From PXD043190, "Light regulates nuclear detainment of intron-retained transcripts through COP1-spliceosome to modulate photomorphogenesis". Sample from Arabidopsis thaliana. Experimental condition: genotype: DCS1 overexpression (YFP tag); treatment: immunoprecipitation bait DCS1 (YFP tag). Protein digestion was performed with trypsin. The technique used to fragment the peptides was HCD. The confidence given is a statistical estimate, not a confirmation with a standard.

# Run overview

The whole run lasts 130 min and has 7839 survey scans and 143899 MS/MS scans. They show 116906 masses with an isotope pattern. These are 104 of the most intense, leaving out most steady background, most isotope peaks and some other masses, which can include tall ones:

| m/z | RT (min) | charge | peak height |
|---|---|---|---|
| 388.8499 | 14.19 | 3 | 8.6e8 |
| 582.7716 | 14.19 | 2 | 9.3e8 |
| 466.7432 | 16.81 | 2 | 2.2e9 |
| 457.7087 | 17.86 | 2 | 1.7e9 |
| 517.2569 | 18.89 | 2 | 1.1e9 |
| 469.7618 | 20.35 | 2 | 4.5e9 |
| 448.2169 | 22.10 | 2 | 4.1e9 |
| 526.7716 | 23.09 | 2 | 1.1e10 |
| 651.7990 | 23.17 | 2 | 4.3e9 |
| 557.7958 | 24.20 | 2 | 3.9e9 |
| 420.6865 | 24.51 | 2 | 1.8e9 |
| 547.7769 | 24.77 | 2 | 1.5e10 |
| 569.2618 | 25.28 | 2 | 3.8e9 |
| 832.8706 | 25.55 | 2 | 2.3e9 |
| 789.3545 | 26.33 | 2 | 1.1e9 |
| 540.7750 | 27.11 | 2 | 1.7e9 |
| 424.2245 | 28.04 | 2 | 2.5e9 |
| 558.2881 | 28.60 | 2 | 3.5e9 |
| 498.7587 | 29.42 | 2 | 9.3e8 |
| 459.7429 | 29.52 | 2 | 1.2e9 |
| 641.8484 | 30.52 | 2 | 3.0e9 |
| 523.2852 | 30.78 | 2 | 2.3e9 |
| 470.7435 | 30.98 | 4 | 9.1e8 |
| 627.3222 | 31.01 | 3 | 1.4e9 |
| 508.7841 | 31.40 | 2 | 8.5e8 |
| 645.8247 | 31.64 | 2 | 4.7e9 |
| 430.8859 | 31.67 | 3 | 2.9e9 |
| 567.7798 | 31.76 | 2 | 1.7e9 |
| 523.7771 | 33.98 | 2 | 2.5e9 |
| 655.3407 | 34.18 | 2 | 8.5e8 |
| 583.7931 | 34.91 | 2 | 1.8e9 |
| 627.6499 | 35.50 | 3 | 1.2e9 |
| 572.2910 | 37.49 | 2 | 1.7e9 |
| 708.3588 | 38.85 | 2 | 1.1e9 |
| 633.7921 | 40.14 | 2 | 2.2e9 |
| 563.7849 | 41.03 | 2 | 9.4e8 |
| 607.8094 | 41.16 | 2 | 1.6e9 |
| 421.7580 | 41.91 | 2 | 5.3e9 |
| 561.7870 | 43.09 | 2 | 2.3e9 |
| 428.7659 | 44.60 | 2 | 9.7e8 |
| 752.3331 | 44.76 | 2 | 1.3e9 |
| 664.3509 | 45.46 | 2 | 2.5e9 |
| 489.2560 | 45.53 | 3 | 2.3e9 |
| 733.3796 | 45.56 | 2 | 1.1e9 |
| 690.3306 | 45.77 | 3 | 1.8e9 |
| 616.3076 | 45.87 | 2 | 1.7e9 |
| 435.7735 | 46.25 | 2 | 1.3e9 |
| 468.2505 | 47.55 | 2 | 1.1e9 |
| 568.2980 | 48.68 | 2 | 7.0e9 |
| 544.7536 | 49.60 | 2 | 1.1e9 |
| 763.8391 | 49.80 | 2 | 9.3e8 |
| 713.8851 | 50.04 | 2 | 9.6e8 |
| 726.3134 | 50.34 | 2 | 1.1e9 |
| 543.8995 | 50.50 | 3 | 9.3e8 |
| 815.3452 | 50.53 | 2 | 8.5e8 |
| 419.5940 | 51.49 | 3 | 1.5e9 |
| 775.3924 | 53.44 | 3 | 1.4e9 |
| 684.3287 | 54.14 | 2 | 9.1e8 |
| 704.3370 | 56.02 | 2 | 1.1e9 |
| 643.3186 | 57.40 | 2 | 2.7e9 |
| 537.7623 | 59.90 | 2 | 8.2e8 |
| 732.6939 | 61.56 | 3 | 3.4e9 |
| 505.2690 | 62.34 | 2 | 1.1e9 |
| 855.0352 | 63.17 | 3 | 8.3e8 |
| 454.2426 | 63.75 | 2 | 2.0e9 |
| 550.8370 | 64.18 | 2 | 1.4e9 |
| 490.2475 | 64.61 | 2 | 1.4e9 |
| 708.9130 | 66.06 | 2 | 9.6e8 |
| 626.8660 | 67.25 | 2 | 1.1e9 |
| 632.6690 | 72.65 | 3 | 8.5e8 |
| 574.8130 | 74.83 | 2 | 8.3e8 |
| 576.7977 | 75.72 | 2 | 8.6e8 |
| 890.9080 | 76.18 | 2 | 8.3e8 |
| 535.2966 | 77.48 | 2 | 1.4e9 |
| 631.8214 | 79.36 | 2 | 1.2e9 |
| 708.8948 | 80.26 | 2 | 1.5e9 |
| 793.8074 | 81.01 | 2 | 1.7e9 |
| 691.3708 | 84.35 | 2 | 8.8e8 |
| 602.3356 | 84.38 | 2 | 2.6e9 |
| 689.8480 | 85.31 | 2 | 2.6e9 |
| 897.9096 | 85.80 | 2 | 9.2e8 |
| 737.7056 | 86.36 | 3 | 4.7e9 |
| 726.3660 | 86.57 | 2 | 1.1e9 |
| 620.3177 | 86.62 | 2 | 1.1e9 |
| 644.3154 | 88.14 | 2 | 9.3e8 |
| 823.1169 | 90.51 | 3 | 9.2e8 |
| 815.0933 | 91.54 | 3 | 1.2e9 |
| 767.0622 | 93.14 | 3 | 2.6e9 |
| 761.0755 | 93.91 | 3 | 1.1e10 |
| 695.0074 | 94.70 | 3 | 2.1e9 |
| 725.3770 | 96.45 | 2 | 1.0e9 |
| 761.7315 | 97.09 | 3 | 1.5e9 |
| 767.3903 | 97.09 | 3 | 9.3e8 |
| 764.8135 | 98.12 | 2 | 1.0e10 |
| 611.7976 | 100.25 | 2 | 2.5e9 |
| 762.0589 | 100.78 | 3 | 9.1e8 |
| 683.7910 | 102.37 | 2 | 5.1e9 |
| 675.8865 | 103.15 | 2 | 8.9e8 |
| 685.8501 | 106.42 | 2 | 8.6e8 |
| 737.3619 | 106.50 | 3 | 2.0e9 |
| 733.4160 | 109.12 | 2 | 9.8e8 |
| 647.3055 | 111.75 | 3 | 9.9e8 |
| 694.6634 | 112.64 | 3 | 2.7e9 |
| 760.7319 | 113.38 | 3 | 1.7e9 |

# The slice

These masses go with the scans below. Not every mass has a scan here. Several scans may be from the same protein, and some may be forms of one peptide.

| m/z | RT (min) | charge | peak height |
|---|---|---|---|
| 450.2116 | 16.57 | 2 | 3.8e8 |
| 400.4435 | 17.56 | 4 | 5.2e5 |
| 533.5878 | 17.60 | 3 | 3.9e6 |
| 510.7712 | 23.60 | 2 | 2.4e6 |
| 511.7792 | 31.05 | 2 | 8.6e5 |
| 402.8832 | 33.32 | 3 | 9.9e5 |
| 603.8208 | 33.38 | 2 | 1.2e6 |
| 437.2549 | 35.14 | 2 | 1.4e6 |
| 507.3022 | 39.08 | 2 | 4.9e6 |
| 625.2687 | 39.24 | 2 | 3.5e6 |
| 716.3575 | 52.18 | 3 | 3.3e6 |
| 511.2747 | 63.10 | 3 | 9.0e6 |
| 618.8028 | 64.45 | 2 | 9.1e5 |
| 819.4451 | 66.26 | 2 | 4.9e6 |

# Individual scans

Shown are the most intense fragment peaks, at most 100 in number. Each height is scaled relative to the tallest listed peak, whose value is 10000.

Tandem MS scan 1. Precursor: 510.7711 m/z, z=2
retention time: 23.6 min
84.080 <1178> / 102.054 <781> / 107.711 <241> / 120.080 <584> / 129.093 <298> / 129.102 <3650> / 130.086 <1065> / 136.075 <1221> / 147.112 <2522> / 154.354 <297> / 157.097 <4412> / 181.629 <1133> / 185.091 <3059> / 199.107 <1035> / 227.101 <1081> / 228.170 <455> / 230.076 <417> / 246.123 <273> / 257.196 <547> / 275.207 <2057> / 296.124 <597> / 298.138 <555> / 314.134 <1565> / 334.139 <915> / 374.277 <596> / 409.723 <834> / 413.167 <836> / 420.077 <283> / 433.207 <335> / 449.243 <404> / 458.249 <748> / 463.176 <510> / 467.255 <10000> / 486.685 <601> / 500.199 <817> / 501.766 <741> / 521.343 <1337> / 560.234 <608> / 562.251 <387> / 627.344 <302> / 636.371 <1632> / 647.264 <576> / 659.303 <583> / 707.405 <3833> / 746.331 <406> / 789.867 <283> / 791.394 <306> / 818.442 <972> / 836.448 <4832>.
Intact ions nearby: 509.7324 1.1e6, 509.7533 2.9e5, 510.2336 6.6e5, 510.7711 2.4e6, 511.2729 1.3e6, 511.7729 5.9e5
Fragment ions:
y1 +K 147.112
y2 +K 275.207
y3 +V 374.277
y4 +F 521.343
y5 +D 636.371
y6 +A 707.405
y7 +E 836.448
y8^2 +P 467.255
b2 +SP 185.091
b3 +E 314.134
b5 +AD 500.199
b6 +F 647.264
b7 +V 746.331
y1-H2O 129.102
y1-NH3 130.086
y2-H2O 257.196
y7-H2O 818.442
y7-H2O^2 409.723
y8-H2O^2 458.249
b3-H2O 296.124
a2 157.097
p-H2O^2 501.766
internal-PE-CO 199.107
internal-PE 227.101
internal-VK 228.170
internal-PEA 298.138
internal-ADF 334.139
internal-PEAD 413.167
internal-ADFV 433.207
internal-PEADF 560.234
internal-PEADFV 659.303
imm K-NH3 84.080
imm E 102.054
imm F 120.080
Peptide candidates: {"SPEADFVKK": "99%"}
Source protein: Glutaredoxin-C4 (GRXC4, Q8LFQ6)

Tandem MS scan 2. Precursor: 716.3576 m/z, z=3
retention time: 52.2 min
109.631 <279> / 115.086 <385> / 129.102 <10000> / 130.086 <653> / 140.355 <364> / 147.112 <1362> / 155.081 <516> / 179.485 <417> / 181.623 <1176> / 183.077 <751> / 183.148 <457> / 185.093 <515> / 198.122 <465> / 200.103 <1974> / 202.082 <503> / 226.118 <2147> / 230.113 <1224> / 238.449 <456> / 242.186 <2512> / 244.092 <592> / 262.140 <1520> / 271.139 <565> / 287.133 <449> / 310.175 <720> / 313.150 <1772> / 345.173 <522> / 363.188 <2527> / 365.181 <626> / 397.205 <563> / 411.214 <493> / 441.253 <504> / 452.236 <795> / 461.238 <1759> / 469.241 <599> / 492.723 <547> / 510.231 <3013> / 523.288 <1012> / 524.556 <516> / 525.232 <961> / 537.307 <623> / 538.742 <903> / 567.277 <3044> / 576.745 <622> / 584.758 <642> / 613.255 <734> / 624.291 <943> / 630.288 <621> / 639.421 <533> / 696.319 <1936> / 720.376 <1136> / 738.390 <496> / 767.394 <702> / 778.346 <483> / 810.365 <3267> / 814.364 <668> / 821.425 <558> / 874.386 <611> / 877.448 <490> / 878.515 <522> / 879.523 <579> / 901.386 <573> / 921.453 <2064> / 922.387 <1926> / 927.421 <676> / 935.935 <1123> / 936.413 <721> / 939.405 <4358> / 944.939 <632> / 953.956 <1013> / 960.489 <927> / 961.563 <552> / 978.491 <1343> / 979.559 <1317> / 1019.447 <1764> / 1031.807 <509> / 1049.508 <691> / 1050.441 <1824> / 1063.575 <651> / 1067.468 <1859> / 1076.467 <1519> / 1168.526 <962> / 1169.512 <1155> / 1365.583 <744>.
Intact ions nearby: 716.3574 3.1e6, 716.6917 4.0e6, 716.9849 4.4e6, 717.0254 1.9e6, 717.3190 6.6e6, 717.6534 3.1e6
Fragment ions:
y1 +K 147.112
y2 +D 262.140
y3 +T 363.188
y5 +GF 567.277
y6 +E 696.319
y7 +N 810.365
y8 +E 939.405
y9 +Q 1067.468
y10^2 +T 584.758
b2 +LK 242.186
b9 878.515
b10 +T 979.559
y1-H2O 129.102
y1-NH3 130.086
y3-H2O 345.173
y8-NH3 922.387
y9-NH3 1050.441
y9-H2O^2 525.232
y13-H2O 1365.583
y18-NH3^2 944.939
b5-NH3 537.307
b11-NH3 1063.575
internal-PQS 313.150
internal-PQSPL 523.288
b9 isotope 879.523
Peptide candidates: {"LKPQSPLGGTTQENEGFTDK": "99%"}
Source protein: Protein IQ-DOMAIN 2 (IQD2, Q93ZH7)

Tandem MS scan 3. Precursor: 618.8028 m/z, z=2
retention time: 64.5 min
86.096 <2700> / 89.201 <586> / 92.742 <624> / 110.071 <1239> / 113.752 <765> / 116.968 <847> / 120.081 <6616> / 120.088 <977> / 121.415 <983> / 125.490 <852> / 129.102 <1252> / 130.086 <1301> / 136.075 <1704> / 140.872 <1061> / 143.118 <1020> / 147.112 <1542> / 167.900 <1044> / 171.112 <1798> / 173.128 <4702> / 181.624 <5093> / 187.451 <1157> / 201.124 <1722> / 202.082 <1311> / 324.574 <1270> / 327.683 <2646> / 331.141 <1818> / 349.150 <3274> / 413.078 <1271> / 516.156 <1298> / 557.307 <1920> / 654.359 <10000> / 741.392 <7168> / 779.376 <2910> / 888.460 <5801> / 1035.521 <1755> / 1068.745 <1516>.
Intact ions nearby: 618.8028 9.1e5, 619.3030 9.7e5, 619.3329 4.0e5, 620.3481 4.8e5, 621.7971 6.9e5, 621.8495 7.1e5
Fragment ions:
y5 557.307
y6 +P 654.359
y6^2 327.683
y7 +S 741.392
y8 +F 888.460
y9 +F 1035.521
b2 +NS 202.082
b3 +F 349.150
b3-H2O 331.141
imm F 120.081
Peptide candidates: {"NSFFSPPTPSR": "99%"}
Source protein: Protein IQ-DOMAIN 2 (IQD2, Q93ZH7)

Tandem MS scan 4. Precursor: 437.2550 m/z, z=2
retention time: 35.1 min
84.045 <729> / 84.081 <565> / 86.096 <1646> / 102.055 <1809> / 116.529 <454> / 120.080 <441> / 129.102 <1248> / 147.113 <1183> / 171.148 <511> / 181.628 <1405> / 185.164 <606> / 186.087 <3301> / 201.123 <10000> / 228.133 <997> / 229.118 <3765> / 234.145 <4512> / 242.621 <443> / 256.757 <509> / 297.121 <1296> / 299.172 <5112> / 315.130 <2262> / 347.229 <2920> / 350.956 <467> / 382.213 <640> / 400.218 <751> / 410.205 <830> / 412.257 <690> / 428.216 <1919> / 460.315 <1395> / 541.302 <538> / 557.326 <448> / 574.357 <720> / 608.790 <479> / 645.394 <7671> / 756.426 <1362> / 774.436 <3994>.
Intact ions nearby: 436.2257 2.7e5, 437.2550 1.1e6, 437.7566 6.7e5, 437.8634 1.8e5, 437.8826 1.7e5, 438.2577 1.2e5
Fragment ions:
y1 +K 147.113
y2 +S 234.145
y3 +L 347.229
y4 +L 460.315
y5 +N 574.357
y6 +A 645.394
y7 +E 774.436
b2 +VE 229.118
y1-H2O 129.102
y5-NH3 557.326
y7-H2O 756.426
a2 201.123
internal-AN 186.087
internal-NL 228.133
internal-EAN-H2O 297.121
internal-ANL 299.172
internal-EAN 315.130
internal-ANLL 412.257
internal-EANL 428.216
imm E-H2O 84.045
imm K-NH3 84.081
imm L/I 86.096
imm E 102.055
Peptide candidates: {"VEANLLSK": "99%"}
Source protein: Protein IQ-DOMAIN 2 (IQD2, Q93ZH7)

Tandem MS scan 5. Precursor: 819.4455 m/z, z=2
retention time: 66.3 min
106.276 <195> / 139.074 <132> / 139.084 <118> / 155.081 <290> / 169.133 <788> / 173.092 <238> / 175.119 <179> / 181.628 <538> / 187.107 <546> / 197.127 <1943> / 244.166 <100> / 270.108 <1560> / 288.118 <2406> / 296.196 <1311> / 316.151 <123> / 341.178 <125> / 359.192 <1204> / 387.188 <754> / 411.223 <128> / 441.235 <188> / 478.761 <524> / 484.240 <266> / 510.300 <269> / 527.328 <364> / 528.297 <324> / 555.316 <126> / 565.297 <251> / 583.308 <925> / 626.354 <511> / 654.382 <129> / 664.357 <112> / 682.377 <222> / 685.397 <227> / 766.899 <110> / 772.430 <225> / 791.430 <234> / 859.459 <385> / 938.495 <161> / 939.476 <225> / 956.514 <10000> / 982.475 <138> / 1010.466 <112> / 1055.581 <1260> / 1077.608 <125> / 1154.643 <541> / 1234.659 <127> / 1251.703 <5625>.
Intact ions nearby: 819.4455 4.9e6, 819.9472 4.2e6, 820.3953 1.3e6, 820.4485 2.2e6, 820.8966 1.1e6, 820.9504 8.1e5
Fragment ions:
y1 +R 175.119
y5 527.328
y7 +SA 685.397
y8 +S 772.430
y9 +S 859.459
y10 +P 956.514
y10^2 478.761
y11 +V 1055.581
y11^2 528.297
y12 +V 1154.643
y13 +P 1251.703
y13^2 626.354
b2 +AT 173.092
b3 +D 288.118
b4 +V 387.188
b5 +P 484.240
b6 +V 583.308
b7 +V 682.377
y5-NH3 510.300
y10-H2O 938.495
b2-H2O 155.081
b3-H2O 270.108
b6-H2O 565.297
a4 359.192
a6 555.316
a7 654.382
internal-VP-CO 169.133
internal-VP 197.127
internal-VPV 296.196
internal-TDV 316.151
internal-DVPV 411.223
Peptide candidates: {"ATDVPVVPSSSAPGVVR": "99%"}
Source protein: Protein IQ-DOMAIN 2 (IQD2, Q93ZH7)

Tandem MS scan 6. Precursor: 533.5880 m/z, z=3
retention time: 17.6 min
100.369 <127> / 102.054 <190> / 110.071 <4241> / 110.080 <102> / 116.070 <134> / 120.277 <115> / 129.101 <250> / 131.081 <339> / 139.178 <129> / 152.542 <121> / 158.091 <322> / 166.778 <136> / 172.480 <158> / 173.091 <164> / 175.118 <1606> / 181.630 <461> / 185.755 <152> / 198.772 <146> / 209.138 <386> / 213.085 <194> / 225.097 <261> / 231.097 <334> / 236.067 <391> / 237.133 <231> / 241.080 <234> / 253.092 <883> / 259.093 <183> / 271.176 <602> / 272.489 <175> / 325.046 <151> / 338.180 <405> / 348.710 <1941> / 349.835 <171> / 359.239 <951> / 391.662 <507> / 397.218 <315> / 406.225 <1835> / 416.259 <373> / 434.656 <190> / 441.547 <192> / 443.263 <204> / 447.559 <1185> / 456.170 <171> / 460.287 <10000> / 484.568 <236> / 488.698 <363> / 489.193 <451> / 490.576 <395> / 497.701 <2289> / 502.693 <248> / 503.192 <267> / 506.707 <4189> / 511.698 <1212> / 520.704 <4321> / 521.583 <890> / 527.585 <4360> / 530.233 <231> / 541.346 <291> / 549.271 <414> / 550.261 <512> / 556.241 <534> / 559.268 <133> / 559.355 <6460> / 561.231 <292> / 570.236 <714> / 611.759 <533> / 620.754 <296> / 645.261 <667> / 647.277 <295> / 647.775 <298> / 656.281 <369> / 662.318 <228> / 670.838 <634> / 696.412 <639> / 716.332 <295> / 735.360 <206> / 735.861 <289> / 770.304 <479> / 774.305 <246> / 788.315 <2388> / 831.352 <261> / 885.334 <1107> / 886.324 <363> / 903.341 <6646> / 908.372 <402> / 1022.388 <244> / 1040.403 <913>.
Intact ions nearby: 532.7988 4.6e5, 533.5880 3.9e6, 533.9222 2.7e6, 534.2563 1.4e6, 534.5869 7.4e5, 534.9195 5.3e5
Fragment ions:
y1 +R 175.118
y3 +AI 359.239
y4 +T 460.287
y5 +V 559.355
y6 +H 696.412
y6^2 348.710
y7^2 +D 406.225
y10^2 +GND 549.271
y12^2 +SR 670.838
y12^3 447.559
y13^2 +E 735.360
y13^3 490.576
b2 +EE 259.093
b7 788.315
b8 +D 903.341
b9 +H 1040.403
b9^2 520.704
b10^2 +V 570.236
b11^2 +T 620.754
b12^2 +A 656.281
y1-NH3 158.091
y2-NH3 271.176
y4-NH3 443.263
y5-H2O 541.346
y7-H2O^2 397.218
y12-NH3^2 662.318
b2-H2O 241.080
b7-H2O 770.304
b8-H2O 885.334
b8-NH3 886.324
b9-H2O 1022.388
b9-H2O^2 511.698
b10-H2O^2 561.231
b11-H2O^2 611.759
b12-H2O^2 647.277
b12-NH3^2 647.775
a1 102.054
a2 231.097
p-H2O^3 527.585
internal-TA 173.091
internal-HV-CO 209.138
internal-DH-CO 225.097
internal-HV 237.133
internal-DH 253.092
internal-HVT 338.180
imm H 110.071
y13^2 isotope 735.861
Peptide candidates: {"EESRGNDDHVTAIR": "99%"}
Source protein: 14-3-3-like protein GF14 omega (GRF2, Q01525)

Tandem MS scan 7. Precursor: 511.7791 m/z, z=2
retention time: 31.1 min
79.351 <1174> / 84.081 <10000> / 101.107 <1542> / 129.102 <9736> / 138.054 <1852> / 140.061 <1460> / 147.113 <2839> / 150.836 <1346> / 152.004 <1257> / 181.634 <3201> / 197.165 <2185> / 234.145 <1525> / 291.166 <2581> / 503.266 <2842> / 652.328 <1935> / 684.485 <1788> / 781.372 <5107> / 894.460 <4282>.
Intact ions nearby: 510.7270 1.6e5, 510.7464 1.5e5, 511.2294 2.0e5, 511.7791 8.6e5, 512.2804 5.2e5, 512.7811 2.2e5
Fragment ions:
y1 +K 147.113
y2 +S 234.145
y3 +G 291.166
y6 +DFV 652.328
y7 +E 781.372
y8 +I 894.460
y1-H2O 129.102
a1 101.107
p-NH3^2 503.266
imm K-NH3 84.081
Peptide candidates: {"KIEDFVGSK": "99%"}
Source protein: Protein REVEILLE 4 (RVE4, Q6R0G4) (or a close relative)

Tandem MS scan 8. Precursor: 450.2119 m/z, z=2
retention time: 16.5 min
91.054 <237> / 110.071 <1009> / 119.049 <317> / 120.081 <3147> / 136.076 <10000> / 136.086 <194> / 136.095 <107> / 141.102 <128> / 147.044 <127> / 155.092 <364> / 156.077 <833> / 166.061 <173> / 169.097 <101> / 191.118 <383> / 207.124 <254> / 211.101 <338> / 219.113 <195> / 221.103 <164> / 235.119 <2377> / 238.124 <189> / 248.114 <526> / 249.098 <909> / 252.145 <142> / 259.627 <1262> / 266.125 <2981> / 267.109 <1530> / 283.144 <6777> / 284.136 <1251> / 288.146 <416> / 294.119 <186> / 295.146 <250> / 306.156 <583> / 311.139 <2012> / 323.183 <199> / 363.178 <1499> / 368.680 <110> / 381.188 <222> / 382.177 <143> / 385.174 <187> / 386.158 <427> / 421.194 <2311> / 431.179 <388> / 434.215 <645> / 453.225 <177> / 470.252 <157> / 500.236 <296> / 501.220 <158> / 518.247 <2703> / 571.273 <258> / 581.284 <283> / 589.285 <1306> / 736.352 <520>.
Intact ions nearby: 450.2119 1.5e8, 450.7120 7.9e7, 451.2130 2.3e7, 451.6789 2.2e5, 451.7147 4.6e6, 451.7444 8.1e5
Fragment ions: -
Peptide candidates: no reliable match

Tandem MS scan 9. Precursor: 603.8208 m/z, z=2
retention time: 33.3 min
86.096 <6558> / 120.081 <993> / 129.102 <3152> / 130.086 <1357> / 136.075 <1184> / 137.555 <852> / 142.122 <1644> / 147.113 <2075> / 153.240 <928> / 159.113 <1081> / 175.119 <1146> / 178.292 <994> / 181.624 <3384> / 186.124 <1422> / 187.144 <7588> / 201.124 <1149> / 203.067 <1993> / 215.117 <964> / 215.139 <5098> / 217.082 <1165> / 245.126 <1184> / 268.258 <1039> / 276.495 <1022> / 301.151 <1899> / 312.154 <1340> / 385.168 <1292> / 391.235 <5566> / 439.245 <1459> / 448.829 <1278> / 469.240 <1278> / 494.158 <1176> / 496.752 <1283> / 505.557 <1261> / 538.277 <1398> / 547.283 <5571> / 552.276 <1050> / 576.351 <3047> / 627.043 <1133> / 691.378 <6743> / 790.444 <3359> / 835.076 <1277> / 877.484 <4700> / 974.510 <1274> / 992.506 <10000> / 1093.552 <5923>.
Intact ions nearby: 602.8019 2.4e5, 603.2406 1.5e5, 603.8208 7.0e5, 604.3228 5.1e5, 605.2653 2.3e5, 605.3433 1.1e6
Fragment ions:
y1 +K 147.113
y3 +PF 391.235
y5 +GK 576.351
y6 +D 691.378
y7 +V 790.444
y8 +S 877.484
y8^2 439.245
y9 +D 992.506
y9^2 496.752
y10 +T 1093.552
y10^2 547.283
b2 +IT 215.139
y1-H2O 129.102
y1-NH3 130.086
y10-H2O^2 538.277
b3-H2O 312.154
a2 187.144
internal-GK 186.124
internal-DS 203.067
internal-TD 217.082
internal-PF 245.126
internal-DGK 301.151
imm L/I 86.096
imm F 120.081
Peptide candidates: {"ITDSVDGKPFK": "99%"}
Source protein: Protein STRICTOSIDINE SYNTHASE-LIKE 12 (SSL12, P94111)

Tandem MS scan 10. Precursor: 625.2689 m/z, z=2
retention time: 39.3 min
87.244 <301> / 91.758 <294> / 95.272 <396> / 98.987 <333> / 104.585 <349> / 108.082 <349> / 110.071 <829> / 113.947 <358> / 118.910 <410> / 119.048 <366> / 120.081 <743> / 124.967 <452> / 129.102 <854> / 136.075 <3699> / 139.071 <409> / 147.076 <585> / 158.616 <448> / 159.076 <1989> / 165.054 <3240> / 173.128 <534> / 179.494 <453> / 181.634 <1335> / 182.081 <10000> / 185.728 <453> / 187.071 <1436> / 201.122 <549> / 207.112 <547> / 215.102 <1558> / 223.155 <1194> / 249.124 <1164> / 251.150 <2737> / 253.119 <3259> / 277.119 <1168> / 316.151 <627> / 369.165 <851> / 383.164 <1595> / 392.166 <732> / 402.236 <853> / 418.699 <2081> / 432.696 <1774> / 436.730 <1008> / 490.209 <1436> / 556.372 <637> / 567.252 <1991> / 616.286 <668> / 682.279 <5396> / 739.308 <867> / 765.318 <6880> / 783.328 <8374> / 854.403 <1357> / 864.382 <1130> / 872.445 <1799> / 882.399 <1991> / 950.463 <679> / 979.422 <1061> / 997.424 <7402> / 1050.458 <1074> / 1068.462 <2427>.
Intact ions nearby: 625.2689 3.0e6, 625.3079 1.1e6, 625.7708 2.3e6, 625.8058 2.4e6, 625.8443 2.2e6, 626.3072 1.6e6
Fragment ions:
y1 +Y 182.081
y2 +A 253.119
b2 +HL 251.150
b6 567.252
b7 +D 682.279
b8 +T 783.328
b8^2 392.166
b9 +V 882.399
b10 +D 997.424
b11 +A 1068.462
b8-H2O 765.318
b8-H2O^2 383.164
b9-H2O 864.382
b9-H2O^2 432.696
b10-H2O^2 490.209
b11-H2O 1050.458
a2 223.155
a9 854.403
internal-DA-CO 159.076
internal-TV-CO 173.128
internal-DA 187.071
internal-TV 201.122
internal-VD 215.102
internal-DTV 316.151
imm H 110.071
imm Y 136.075
Peptide candidates: {"HLGGSDDTVDAY": "99%"}
Source protein: Glutaredoxin-C4 (GRXC4, Q8LFQ6)

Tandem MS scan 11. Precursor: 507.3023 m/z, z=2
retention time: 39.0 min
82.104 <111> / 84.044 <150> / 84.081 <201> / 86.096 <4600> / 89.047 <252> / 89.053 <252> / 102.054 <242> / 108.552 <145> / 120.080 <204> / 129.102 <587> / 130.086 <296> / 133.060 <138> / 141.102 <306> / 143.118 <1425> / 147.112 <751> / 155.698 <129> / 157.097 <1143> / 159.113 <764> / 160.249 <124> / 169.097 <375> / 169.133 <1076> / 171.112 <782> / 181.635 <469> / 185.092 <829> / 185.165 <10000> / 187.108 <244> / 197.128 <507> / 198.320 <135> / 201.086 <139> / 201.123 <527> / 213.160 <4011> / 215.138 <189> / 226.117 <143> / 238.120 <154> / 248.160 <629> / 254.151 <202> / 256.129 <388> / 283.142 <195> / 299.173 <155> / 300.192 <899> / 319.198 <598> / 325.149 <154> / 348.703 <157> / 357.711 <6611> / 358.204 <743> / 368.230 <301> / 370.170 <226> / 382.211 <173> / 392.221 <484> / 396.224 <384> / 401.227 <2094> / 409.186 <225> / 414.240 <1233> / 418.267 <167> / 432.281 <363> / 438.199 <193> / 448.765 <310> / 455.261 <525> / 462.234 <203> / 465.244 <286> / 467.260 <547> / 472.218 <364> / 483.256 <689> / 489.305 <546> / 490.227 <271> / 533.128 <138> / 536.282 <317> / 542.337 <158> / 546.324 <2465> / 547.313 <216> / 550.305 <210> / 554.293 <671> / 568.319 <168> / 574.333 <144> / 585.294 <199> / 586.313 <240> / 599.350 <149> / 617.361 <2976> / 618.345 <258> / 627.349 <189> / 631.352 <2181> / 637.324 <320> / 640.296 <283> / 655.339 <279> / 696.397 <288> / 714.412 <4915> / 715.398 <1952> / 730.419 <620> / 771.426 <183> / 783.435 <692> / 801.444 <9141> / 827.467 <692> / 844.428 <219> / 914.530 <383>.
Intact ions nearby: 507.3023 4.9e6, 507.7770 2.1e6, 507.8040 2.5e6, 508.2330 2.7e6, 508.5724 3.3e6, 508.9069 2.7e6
Fragment ions:
y1 +K 147.112
y2 +T 248.160
y3 +A 319.198
y4 +L 432.281
y5 +G 489.305
y6 +G 546.324
y7 +A 617.361
y8 +P 714.412
y8^2 357.711
y9 +S 801.444
y9^2 401.227
y10 +I 914.530
b2 +VI 213.160
b3 +S 300.192
y1-H2O 129.102
y1-NH3 130.086
y7-H2O 599.350
y8-H2O 696.397
y8-H2O^2 348.703
y9-H2O 783.435
y9-H2O^2 392.221
y10-H2O^2 448.765
a2 185.165
internal-PA-CO 141.102
internal-GL-CO 143.118
internal-SP-CO 157.097
internal-PA 169.097
internal-GL 171.112
internal-SP 185.092
internal-IS 201.123
internal-PAG 226.117
internal-SPA-H2O 238.120
internal-SPA 256.129
internal-PAGG 283.142
internal-AGGL 299.173
internal-PAGGL 396.224
internal-PAGGLA 467.260
imm K-NH3 84.081
imm L/I 86.096
Peptide candidates: {"VISPAGGLATK": "99%"}
Source protein: Protein STRICTOSIDINE SYNTHASE-LIKE 12 (SSL12, P94111)

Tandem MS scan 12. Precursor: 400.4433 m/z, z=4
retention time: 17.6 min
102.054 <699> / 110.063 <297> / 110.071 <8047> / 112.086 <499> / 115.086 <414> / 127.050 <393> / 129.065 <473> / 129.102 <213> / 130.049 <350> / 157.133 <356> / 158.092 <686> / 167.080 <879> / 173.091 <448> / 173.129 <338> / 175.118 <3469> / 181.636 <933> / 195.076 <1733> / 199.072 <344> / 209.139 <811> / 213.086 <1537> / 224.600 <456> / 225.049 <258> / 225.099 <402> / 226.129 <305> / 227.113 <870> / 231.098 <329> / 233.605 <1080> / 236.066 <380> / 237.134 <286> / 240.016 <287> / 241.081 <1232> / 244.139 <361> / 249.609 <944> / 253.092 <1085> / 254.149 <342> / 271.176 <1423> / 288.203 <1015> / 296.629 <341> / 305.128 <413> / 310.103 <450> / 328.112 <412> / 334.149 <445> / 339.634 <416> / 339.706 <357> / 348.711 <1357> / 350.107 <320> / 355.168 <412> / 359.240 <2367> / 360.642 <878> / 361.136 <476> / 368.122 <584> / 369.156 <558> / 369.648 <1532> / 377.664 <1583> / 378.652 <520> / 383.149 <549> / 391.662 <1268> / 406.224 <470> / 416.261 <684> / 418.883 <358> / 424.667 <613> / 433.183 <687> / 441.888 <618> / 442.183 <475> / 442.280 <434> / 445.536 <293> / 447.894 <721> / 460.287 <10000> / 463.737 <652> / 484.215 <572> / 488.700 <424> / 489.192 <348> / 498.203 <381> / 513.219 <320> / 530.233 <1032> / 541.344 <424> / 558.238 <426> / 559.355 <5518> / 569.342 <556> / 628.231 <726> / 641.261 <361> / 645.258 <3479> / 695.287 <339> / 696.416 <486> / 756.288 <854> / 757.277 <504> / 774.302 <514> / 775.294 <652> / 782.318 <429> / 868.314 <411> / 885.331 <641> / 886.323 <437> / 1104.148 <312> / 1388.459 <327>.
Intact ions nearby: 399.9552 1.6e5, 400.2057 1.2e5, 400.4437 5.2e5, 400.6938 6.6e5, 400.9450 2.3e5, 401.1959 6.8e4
The same neutral mass as scan 6, in a different charge state and at about the same time. The peaks in common include scan 6's y1, y3, y4, y5, y6, y6^2 and y7^2.
Fragment ions:
y1 +R 175.118
y2 +I 288.203
y3 +A 359.240
y4 +T 460.287
y5 +V 559.355
y6 +H 696.416
y6^2 348.711
y7^2 +D 406.224
y8^2 +D 463.737
y1-NH3 158.092
y2-NH3 271.176
y4-H2O 442.280
y5-H2O 541.344
y6-H2O^2 339.706
b2-H2O 241.081
b3-H2O 328.112
b4-H2O 484.215
b8-H2O 885.331
b8-NH3 886.323
a1 102.054
a2 231.098
internal-TA 173.091
internal-HV-CO 209.139
internal-DH-CO 225.099
internal-SR-H2O 226.129
internal-HV 237.134
internal-SR 244.139
internal-DH 253.092
internal-DDH 368.122
imm H 110.071
imm R-NH3 112.086
Peptide candidates: {"EESRGNDDHVTAIR": "99%"}
Source protein: 14-3-3-like protein GF14 omega (GRF2, Q01525)

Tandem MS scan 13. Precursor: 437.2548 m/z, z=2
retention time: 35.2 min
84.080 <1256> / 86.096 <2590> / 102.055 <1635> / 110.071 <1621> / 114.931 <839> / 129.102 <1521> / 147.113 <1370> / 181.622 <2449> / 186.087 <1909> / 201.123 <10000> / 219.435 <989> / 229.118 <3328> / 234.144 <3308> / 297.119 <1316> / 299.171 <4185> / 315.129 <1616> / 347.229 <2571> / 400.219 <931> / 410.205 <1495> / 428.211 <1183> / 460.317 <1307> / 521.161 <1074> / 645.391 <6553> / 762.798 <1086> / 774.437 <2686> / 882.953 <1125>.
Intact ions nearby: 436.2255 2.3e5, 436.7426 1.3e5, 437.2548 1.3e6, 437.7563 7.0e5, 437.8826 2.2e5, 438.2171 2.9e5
Same precursor as scan 4 and at about the same time. The peaks in common include that scan's b2, y1, y2, y3, y4, y6 and y7.
Fragment ions:
y1 +K 147.113
y2 +S 234.144
y3 +L 347.229
y4 +L 460.317
y6 +AN 645.391
y7 +E 774.437
b2 +VE 229.118
y1-H2O 129.102
a2 201.123
internal-AN 186.087
internal-EAN-H2O 297.119
internal-ANL 299.171
internal-EAN 315.129
internal-EANL 428.211
imm K-NH3 84.080
imm L/I 86.096
imm E 102.055
Peptide candidates: {"VEANLLSK": "99%"}
Source protein: Protein IQ-DOMAIN 2 (IQD2, Q93ZH7)

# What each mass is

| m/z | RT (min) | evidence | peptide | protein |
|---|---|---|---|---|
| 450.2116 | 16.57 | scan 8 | unassigned | - |
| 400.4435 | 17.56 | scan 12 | EESRGNDDHVTAIR | GRF2 |
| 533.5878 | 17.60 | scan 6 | EESRGNDDHVTAIR | GRF2 |
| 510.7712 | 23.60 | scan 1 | SPEADFVKK | GRXC4 |
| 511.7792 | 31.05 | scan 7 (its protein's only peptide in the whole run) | KIEDFVGSK | RVE4 (or a close relative) (rests on one peptide) |
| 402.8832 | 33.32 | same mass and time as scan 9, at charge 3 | ITDSVDGKPFK | SSL12 |
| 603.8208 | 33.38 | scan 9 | ITDSVDGKPFK | SSL12 |
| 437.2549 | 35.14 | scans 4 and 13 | VEANLLSK | IQD2 |
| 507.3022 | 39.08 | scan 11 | VISPAGGLATK | SSL12 |
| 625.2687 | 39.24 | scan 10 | HLGGSDDTVDAY | GRXC4 |
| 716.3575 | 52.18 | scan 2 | LKPQSPLGGTTQENEGFTDK | IQD2 |
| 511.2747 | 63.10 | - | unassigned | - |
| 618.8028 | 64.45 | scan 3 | NSFFSPPTPSR | IQD2 |
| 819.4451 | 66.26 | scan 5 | ATDVPVVPSSSAPGVVR | IQD2 |

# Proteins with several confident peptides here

- Scans 1 and 10: 2 peptides of Glutaredoxin-C4 (GRXC4, Q8LFQ6). These scans cover residues 29-37 and 105-116 of its 135 residues.
- Scans 2, 3, 4, 5 and 13: 4 peptides of Protein IQ-DOMAIN 2 (IQD2, Q93ZH7). These scans cover residues 85-101, 218-225, 332-342 and 402-421 of its 461 residues.
- Scans 9 and 11: 2 peptides of Protein STRICTOSIDINE SYNTHASE-LIKE 12 (SSL12, P94111). These scans cover residues 122-143 of its 335 residues.